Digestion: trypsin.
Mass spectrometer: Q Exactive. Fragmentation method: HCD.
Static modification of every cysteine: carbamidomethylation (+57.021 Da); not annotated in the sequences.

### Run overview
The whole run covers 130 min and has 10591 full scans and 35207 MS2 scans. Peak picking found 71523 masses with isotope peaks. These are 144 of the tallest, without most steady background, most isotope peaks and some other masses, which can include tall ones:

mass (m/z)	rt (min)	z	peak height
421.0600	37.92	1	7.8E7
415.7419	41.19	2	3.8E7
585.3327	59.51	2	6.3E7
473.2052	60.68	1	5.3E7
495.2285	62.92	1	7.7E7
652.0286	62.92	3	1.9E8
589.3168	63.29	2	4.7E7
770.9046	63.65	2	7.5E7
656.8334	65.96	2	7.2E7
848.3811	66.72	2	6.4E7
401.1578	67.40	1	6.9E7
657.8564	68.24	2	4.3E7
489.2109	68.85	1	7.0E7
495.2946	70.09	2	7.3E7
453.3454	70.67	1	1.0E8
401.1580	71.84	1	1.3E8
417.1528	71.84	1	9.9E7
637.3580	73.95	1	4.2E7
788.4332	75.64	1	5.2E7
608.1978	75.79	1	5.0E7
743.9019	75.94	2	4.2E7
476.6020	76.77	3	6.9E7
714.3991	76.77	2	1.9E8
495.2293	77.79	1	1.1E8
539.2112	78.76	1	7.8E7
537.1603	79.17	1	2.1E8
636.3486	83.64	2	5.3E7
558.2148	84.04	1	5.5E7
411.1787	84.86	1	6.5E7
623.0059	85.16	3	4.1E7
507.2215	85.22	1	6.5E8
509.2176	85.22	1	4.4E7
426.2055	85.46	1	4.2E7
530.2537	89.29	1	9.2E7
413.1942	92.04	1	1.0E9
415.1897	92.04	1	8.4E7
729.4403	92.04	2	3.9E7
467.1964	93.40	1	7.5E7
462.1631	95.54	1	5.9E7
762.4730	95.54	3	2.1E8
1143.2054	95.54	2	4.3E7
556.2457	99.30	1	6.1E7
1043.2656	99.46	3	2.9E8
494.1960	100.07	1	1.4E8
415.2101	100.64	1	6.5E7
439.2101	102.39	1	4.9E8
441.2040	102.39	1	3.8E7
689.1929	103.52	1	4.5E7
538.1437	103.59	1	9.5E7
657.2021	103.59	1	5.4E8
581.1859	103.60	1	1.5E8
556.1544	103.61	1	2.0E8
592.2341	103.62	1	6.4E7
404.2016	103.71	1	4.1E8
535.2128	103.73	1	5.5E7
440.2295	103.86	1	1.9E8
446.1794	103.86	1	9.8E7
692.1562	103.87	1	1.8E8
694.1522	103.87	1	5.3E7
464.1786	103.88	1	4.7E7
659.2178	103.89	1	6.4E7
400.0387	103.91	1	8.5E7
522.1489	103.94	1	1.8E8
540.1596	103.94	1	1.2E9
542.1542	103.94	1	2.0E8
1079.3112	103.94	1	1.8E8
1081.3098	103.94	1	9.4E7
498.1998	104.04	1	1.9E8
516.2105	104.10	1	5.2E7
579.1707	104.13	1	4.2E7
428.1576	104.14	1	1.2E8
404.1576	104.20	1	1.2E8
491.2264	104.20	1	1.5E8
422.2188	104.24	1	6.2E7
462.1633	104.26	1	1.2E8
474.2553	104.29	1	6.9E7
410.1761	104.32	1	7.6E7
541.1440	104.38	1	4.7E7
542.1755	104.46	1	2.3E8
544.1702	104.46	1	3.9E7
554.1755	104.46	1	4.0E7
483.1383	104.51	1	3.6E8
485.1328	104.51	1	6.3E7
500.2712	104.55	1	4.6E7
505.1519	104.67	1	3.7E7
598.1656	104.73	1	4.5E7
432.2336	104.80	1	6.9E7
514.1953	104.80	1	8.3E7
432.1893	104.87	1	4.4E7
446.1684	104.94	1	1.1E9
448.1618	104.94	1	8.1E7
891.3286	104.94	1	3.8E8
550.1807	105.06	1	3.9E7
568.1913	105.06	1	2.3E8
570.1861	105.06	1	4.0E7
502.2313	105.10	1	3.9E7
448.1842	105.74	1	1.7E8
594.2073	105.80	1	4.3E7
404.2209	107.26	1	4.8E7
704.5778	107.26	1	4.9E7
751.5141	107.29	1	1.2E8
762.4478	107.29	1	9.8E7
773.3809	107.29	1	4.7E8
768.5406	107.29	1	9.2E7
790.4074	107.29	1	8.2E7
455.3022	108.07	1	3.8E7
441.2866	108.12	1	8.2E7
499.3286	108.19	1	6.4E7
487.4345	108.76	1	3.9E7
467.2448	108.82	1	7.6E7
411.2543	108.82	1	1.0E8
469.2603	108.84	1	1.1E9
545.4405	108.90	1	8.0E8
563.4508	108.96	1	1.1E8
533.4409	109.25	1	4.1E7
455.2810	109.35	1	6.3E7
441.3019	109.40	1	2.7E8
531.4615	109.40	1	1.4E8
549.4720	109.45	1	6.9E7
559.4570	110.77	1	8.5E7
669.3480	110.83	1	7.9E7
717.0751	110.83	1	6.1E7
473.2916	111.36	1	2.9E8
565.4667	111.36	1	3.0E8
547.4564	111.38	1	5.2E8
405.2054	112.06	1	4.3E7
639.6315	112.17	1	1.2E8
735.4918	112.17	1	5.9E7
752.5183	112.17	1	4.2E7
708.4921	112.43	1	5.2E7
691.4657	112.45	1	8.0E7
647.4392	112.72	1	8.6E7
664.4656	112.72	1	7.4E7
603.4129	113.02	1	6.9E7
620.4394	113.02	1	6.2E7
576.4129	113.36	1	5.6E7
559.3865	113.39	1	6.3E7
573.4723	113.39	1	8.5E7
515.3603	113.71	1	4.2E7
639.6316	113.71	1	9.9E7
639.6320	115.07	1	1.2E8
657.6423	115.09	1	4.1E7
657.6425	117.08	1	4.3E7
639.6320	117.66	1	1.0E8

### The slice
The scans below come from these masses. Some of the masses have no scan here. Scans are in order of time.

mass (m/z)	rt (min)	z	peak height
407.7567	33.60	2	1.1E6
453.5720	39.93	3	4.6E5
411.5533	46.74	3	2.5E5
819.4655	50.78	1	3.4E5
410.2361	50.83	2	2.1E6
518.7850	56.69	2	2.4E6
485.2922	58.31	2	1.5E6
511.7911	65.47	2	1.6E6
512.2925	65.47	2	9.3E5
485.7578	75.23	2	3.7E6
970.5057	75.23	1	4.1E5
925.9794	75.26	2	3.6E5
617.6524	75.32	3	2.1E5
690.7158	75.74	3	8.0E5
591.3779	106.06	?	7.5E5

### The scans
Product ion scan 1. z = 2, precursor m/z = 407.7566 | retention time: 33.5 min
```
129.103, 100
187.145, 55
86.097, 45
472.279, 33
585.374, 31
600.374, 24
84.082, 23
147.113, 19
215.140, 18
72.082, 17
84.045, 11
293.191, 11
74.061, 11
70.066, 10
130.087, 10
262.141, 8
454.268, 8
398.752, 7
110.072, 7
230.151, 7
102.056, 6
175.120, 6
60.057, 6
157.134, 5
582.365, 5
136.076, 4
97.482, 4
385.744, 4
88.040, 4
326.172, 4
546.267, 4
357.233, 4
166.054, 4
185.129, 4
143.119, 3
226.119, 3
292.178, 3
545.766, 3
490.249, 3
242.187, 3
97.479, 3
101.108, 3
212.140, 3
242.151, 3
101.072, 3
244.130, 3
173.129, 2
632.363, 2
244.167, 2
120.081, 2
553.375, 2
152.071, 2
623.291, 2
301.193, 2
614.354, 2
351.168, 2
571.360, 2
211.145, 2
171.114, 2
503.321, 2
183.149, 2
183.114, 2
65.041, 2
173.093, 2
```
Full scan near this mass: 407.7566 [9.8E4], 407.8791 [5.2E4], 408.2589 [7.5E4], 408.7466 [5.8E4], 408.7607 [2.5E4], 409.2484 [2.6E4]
Assignment: TIKPLDK
Assignment confidence: 98%
Peak labels: [(147.113, "y1"), (262.141, "y2"), (472.279, "y4"), (600.374, "y5"), (357.233, "y6^2"), (215.140, "b2"), (553.375, "b5"), (129.103, "y1-H2O"), (130.087, "y1-NH3"), (244.130, "y2-H2O"), (454.268, "y4-H2O"), (582.365, "y5-H2O"), (292.178, "y5-NH3^2"), (74.061, "a1"), (187.145, "a2"), (398.752, "parent-H2O^2"), (183.149, "int. PL-CO"), (211.145, "int. PL"), (242.187, "int. IK"), (326.172, "int. PLD"), (70.066, "immonium P"), (84.082, "immonium K-NH3"), (86.097, "immonium L/I"), (88.040, "immonium D"), (101.108, "immonium K")]

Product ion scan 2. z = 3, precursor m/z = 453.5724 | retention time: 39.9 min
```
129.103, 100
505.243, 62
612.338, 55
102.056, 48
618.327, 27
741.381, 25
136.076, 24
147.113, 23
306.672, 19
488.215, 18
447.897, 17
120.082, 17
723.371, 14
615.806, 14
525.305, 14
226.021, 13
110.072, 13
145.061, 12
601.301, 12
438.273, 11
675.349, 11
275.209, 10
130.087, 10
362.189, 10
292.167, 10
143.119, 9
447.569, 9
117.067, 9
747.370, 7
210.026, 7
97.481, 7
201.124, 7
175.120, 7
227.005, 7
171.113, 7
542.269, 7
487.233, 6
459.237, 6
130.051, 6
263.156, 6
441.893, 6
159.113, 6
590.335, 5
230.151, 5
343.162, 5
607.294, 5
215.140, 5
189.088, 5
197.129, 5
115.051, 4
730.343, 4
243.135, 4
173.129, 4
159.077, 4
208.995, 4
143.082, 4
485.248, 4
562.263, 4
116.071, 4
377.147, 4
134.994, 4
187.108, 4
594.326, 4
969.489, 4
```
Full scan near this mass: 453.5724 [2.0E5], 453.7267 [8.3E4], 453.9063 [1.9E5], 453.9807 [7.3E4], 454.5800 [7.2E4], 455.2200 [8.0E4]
Assignment: KFNDLESSYKK
Assignment confidence: 99%
Peak labels: [(147.113, "y1"), (275.209, "y2"), (438.273, "y3"), (525.305, "y4"), (263.156, "y4^2"), (612.338, "y5"), (306.672, "y5^2"), (741.381, "y6"), (969.489, "y8"), (485.248, "y8^2"), (542.269, "y9^2"), (615.806, "y10^2"), (505.243, "b4"), (618.327, "b5"), (747.370, "b6"), (129.103, "y1-H2O"), (130.087, "y1-NH3"), (594.326, "y5-H2O"), (723.371, "y6-H2O"), (362.189, "y6-H2O^2"), (607.294, "y10-NH3^2"), (487.233, "b4-H2O"), (488.215, "b4-NH3"), (601.301, "b5-NH3"), (730.343, "b6-NH3"), (590.335, "a5"), (447.569, "parent-H2O^3"), (447.897, "parent-NH3^3"), (215.140, "int. LE-CO"), (243.135, "int. LE"), (292.167, "int. YK"), (343.162, "int. NDL"), (377.147, "int. FND"), (102.056, "immonium E"), (120.082, "immonium F"), (136.076, "immonium Y")]

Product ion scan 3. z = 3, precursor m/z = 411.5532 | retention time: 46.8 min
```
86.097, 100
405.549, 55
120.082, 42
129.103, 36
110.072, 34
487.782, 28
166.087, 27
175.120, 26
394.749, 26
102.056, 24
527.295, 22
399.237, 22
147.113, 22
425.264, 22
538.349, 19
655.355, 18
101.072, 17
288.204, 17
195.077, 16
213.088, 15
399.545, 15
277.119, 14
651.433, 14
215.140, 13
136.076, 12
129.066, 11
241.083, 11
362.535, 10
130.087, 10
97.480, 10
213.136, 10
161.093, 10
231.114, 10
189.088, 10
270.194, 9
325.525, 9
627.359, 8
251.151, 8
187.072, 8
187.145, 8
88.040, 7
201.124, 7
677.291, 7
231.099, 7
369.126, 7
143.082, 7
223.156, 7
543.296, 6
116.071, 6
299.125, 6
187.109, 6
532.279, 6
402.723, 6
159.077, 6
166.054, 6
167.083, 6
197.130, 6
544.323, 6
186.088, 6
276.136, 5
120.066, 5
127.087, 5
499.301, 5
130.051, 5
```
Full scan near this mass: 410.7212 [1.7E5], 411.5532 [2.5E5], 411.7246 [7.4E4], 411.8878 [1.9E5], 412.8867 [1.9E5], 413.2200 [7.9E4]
Assignment: EEGEHLIHLR
Assignment confidence: 99%
Peak labels: [(175.120, "y1"), (288.204, "y2"), (425.264, "y3"), (213.136, "y3^2"), (538.349, "y4"), (651.433, "y5"), (394.749, "y6^2"), (487.782, "y8^2"), (325.525, "y8^3"), (270.194, "y2-H2O"), (543.296, "y9-H2O^2"), (241.083, "b2-H2O"), (677.291, "b6-H2O"), (102.056, "a1"), (231.099, "a2"), (405.549, "parent-H2O^3"), (159.077, "int. EG-CO"), (187.072, "int. EG"), (223.156, "int. HL-CO"), (251.151, "int. HL"), (86.097, "immonium L/I"), (110.072, "immonium H")]

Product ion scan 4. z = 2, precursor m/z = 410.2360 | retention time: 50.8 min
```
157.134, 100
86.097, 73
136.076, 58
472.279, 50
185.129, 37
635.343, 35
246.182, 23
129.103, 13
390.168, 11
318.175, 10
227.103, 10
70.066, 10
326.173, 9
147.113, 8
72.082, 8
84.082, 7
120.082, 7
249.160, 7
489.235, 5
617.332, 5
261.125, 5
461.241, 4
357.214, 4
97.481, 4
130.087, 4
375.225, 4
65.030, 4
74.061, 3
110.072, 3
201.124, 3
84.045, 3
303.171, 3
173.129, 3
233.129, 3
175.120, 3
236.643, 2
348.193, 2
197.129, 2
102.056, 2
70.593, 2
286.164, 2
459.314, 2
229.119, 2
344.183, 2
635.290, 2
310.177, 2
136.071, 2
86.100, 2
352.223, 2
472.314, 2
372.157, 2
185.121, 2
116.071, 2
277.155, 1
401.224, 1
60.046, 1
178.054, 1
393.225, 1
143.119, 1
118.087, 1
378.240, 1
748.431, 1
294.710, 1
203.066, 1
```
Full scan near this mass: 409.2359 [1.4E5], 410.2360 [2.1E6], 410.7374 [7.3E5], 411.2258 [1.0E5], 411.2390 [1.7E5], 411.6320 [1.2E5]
Assignment: ALYPEVK
Assignment confidence: 99%
Peak labels: [(147.113, "y1"), (246.182, "y2"), (375.225, "y3"), (472.279, "y4"), (236.643, "y4^2"), (635.343, "y5"), (318.175, "y5^2"), (748.431, "y6"), (185.129, "b2"), (348.193, "b3"), (129.103, "y1-H2O"), (130.087, "y1-NH3"), (357.214, "y3-H2O"), (617.332, "y5-H2O"), (157.134, "a2"), (201.124, "int. EV-CO"), (227.103, "int. PE"), (229.119, "int. EV"), (233.129, "int. YP-CO"), (249.160, "int. LY-CO"), (261.125, "int. YP"), (277.155, "int. LY"), (326.173, "int. PEV"), (372.157, "int. YPE-H2O"), (390.168, "int. YPE"), (489.235, "int. YPEV"), (70.066, "immonium P"), (72.082, "immonium V"), (84.045, "immonium E-H2O"), (84.082, "immonium K-NH3"), (86.097, "immonium L/I"), (102.056, "immonium E"), (136.076, "immonium Y")]

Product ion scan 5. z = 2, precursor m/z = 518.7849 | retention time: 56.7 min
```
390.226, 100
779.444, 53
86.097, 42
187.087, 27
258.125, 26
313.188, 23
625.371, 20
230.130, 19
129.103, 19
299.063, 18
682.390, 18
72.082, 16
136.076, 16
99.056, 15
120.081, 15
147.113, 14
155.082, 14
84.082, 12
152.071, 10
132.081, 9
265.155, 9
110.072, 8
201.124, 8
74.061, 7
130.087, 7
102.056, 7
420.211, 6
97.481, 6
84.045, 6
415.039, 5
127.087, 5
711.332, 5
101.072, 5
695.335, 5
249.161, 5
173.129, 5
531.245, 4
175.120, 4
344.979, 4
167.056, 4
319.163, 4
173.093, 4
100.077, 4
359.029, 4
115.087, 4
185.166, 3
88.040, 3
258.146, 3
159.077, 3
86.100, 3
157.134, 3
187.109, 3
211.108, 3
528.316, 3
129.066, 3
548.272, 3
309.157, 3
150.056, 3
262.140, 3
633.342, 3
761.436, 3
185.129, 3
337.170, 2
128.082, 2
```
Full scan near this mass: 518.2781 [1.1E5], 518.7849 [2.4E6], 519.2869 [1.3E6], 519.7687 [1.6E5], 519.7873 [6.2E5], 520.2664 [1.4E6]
Assignment: unknown

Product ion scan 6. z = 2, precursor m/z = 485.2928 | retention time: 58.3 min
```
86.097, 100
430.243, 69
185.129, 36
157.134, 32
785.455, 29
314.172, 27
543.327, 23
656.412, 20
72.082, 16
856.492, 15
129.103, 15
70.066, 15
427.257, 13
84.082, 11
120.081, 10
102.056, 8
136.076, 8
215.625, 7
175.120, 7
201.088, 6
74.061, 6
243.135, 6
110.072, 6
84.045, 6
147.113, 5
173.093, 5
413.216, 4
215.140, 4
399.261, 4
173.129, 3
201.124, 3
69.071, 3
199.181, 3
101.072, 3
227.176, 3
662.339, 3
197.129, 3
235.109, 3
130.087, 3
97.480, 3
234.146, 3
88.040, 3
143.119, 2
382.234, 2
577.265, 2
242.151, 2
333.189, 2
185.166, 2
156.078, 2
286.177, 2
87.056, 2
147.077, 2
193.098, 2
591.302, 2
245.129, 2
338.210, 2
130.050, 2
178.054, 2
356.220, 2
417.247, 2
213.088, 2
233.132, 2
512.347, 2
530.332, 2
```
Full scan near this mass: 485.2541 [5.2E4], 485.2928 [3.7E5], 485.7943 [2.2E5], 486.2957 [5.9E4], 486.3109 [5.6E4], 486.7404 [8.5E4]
Assignment: LAELLPWK
Assignment confidence: 99%
Peak labels: [(147.113, "y1"), (333.189, "y2"), (430.243, "y3"), (543.327, "y4"), (656.412, "y5"), (785.455, "y6"), (856.492, "y7"), (185.129, "b2"), (314.172, "b3"), (427.257, "b4"), (129.103, "y1-H2O"), (130.087, "y1-NH3"), (413.216, "y3-NH3"), (157.134, "a2"), (286.177, "a3"), (399.261, "a4"), (173.093, "int. AE-CO"), (199.181, "int. LL-CO"), (201.088, "int. AE"), (215.140, "int. EL-CO"), (227.176, "int. LL"), (243.135, "int. EL"), (338.210, "int. ELL-H2O"), (356.220, "int. ELL"), (70.066, "immonium P"), (84.045, "immonium E-H2O"), (84.082, "immonium K-NH3"), (86.097, "immonium L/I"), (102.056, "immonium E")]

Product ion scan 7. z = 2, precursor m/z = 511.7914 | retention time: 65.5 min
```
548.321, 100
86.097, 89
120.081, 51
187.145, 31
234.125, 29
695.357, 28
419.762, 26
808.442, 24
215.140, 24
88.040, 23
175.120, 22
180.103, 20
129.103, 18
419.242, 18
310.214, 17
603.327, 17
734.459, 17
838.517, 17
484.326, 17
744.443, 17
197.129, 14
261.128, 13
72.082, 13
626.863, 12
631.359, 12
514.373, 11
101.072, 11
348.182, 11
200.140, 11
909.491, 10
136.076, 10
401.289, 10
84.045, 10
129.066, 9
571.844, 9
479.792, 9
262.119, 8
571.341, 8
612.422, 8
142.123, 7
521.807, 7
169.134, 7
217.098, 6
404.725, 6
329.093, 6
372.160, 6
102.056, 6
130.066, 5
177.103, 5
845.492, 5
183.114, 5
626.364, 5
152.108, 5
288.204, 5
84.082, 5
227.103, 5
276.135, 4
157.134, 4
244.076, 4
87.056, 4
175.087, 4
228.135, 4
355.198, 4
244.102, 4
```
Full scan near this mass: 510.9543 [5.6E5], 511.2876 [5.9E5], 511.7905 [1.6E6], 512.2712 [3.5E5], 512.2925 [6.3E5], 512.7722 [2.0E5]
Assignment: TLLM[Oxidation]LPYR
Assignment confidence: 55%
Alternative assignments: anything else [45%]
Peak labels: [(175.120, "y1"), (548.321, "y4"), (695.357, "y5"), (348.182, "y5^2"), (808.442, "y6"), (404.725, "y6^2"), (215.140, "b2"), (631.359, "y5-CH4SO"), (744.443, "y6-CH4SO"), (197.129, "b2-H2O"), (310.214, "b3-H2O"), (187.145, "a2"), (479.792, "parent-CH4SO^2"), (261.128, "int. LM[Oxidation]"), (86.097, "immonium L/I"), (136.076, "immonium Y")]

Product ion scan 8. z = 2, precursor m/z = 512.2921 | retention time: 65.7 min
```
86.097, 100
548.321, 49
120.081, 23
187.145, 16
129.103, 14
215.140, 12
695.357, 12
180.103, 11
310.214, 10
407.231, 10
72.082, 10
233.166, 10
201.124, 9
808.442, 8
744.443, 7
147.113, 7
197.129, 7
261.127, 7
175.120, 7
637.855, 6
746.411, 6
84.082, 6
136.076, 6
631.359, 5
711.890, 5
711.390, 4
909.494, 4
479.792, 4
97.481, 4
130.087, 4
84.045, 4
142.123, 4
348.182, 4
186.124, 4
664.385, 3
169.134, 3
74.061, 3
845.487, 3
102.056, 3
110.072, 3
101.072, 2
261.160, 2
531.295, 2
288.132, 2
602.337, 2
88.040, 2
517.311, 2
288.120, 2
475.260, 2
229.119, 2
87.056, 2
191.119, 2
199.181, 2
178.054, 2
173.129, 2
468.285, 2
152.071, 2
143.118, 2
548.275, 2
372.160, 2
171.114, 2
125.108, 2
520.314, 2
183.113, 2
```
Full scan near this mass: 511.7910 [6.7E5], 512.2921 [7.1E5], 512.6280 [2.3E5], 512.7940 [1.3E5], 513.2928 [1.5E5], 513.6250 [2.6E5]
Assignment: TLLM[Oxidation]LPYR picked at isotope +1
Assignment confidence: 95%
Peak labels: [(175.120, "y1"), (548.321, "y4"), (695.357, "y5"), (348.182, "y5^2"), (808.442, "y6"), (215.140, "b2"), (475.260, "b4"), (531.295, "y4-NH3"), (631.359, "y5-CH4SO"), (744.443, "y6-CH4SO"), (197.129, "b2-H2O"), (310.214, "b3-H2O"), (74.061, "a1"), (187.145, "a2"), (479.792, "parent-CH4SO^2"), (261.127, "int. LM[Oxidation]"), (86.097, "immonium L/I"), (136.076, "immonium Y")]

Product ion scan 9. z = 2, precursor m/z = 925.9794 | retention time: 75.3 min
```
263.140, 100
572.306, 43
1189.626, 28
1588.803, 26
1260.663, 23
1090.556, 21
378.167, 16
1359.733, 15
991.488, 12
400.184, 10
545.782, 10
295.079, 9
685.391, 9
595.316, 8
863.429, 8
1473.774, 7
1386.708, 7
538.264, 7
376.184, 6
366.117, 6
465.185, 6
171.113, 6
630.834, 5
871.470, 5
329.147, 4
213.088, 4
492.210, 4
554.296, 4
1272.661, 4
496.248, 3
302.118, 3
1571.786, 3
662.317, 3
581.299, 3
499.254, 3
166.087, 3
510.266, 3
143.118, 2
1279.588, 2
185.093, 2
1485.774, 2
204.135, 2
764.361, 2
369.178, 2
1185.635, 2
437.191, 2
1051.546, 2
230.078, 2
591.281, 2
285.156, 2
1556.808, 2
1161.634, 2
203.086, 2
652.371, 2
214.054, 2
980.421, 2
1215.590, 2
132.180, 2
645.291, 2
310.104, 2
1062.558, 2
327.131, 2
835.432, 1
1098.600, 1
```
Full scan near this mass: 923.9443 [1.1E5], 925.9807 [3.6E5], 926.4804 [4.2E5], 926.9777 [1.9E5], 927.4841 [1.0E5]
Assignment: ASLEHPEVQVVAVNDPF
Assignment confidence: 90%
Peak labels: [(166.087, "y1"), (263.140, "y2"), (378.167, "y3"), (492.210, "y4"), (591.281, "y5"), (662.317, "y6"), (538.264, "b5"), (764.361, "b7"), (863.429, "b8"), (991.488, "b9"), (496.248, "b9^2"), (1090.556, "b10"), (545.782, "b10^2"), (1189.626, "b11"), (595.316, "b11^2"), (1260.663, "b12"), (630.834, "b12^2"), (1359.733, "b13"), (1473.774, "b14"), (1588.803, "b15"), (645.291, "y6-NH3"), (1571.786, "b15-NH3"), (510.266, "a5"), (835.432, "a8"), (1062.558, "a10"), (1161.634, "a11"), (143.118, "int. VA-CO"), (171.113, "int. VA"), (185.093, "int. DP-CO"), (213.088, "int. DP"), (230.078, "int. ND"), (285.156, "int. AVN"), (327.131, "int. NDP"), (329.147, "int. VND"), (400.184, "int. AVND"), (652.371, "int. PEVQVV")]

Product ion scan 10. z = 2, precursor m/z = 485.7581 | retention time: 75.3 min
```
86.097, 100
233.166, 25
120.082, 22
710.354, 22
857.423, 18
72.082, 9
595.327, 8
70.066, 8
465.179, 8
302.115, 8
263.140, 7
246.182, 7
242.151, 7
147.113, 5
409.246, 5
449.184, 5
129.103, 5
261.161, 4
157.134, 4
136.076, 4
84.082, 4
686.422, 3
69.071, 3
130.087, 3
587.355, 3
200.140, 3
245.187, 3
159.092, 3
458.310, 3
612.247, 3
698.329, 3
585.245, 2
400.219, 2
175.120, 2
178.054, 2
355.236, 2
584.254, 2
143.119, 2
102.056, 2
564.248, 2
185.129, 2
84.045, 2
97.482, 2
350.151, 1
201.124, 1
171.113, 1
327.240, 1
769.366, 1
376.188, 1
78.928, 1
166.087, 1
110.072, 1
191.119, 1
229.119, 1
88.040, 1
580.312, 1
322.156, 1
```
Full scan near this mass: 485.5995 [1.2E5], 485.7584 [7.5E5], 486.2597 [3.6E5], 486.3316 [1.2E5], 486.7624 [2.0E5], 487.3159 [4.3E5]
Assignment: IFDWYVK
Assignment confidence: 99%
Peak labels: [(147.113, "y1"), (246.182, "y2"), (409.246, "y3"), (595.327, "y4"), (710.354, "y5"), (857.423, "y6"), (261.161, "b2"), (376.188, "b3"), (129.103, "y1-H2O"), (130.087, "y1-NH3"), (233.166, "a2"), (263.140, "int. YV"), (302.115, "int. DW"), (322.156, "int. WY-CO"), (350.151, "int. WY"), (449.184, "int. FDW"), (465.179, "int. DWY"), (564.248, "int. DWYV"), (612.247, "int. FDWY"), (72.082, "immonium V"), (84.082, "immonium K-NH3"), (86.097, "immonium L/I"), (88.040, "immonium D"), (120.082, "immonium F"), (136.076, "immonium Y"), (159.092, "immonium W")]

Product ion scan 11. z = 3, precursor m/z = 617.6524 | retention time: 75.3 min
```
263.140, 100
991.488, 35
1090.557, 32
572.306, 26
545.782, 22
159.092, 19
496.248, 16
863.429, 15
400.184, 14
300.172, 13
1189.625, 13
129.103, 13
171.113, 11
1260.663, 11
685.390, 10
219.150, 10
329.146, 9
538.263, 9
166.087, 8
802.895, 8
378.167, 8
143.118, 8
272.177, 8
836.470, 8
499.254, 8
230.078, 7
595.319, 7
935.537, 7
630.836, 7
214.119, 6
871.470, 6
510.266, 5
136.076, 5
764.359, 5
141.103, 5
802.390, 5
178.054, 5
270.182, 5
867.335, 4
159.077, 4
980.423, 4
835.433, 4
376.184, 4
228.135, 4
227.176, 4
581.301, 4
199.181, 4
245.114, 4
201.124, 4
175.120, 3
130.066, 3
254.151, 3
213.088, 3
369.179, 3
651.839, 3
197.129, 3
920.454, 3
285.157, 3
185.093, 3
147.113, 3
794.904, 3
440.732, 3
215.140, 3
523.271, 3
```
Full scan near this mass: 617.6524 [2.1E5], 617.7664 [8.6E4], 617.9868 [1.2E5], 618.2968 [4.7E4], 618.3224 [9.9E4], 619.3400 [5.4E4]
Same neutral mass as scan 9, at another charge and at about the same time. The peaks in common include scan 9's b10^2, b11, b11^2, b12, b12^2, y1, y2 and y3.
Assignment: ASLEHPEVQVVAVNDPF
Assignment confidence: 99%
Peak labels: [(166.087, "y1"), (263.140, "y2"), (378.167, "y3"), (159.077, "b2"), (538.263, "b5"), (764.359, "b7"), (863.429, "b8"), (991.488, "b9"), (496.248, "b9^2"), (1090.557, "b10"), (545.782, "b10^2"), (1189.625, "b11"), (595.319, "b11^2"), (1260.663, "b12"), (630.836, "b12^2"), (794.904, "b15^2"), (254.151, "b3-H2O"), (510.266, "a5"), (835.433, "a8"), (143.118, "int. VA-CO"), (171.113, "int. VA"), (185.093, "int. DP-CO"), (201.124, "int. SL"), (213.088, "int. DP"), (214.119, "int. VN"), (228.135, "int. VQ"), (230.078, "int. ND"), (270.182, "int. VVA"), (285.157, "int. AVN"), (329.146, "int. VND"), (400.184, "int. AVND")]

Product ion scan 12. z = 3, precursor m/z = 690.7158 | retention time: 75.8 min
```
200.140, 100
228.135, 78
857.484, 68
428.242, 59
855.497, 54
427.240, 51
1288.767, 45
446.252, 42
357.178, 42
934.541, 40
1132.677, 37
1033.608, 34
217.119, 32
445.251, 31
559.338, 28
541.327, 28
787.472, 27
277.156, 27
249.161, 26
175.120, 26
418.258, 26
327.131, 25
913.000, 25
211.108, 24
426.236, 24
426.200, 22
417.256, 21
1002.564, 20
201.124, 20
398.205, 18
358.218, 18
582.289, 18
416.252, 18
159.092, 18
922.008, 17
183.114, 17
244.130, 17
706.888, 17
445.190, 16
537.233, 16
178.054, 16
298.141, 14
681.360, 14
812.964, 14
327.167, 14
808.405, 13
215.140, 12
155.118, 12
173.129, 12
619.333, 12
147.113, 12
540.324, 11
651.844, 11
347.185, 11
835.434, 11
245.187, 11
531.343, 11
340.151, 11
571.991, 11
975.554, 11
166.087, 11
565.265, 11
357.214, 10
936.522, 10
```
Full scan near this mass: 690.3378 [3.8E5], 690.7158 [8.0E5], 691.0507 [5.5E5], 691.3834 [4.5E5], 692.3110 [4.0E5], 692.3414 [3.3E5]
Assignment: NLEPDNVGVVVFGNDKLIK
Assignment confidence: 90%
Peak labels: [(147.113, "y1"), (787.472, "y7"), (934.541, "y8"), (1033.608, "y9"), (1132.677, "y10"), (1288.767, "y12"), (857.484, "y16^2"), (571.991, "y16^3"), (922.008, "y17^2"), (228.135, "b2"), (357.178, "b3"), (357.214, "y6-NH3^2"), (913.000, "y17-H2O^2"), (211.108, "b2-NH3"), (340.151, "b3-NH3"), (200.140, "a2"), (327.131, "int. PDN"), (426.200, "int. PDNV"), (582.289, "int. PDNVGV")]

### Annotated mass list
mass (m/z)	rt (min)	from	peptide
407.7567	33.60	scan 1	TIKPLDK
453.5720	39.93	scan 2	KFNDLESSYKK
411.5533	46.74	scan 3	EEGEHLIHLR
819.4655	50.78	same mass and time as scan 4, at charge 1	ALYPEVK
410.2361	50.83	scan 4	ALYPEVK
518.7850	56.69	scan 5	unknown
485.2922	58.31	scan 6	LAELLPWK
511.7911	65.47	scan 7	TLLM[Oxidation]LPYR (uncertain)
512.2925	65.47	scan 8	TLLM[Oxidation]LPYR picked at isotope +1
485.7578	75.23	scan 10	IFDWYVK
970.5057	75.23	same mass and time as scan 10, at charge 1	IFDWYVK
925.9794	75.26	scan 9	ASLEHPEVQVVAVNDPF
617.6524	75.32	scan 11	ASLEHPEVQVVAVNDPF
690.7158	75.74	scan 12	NLEPDNVGVVVFGNDKLIK
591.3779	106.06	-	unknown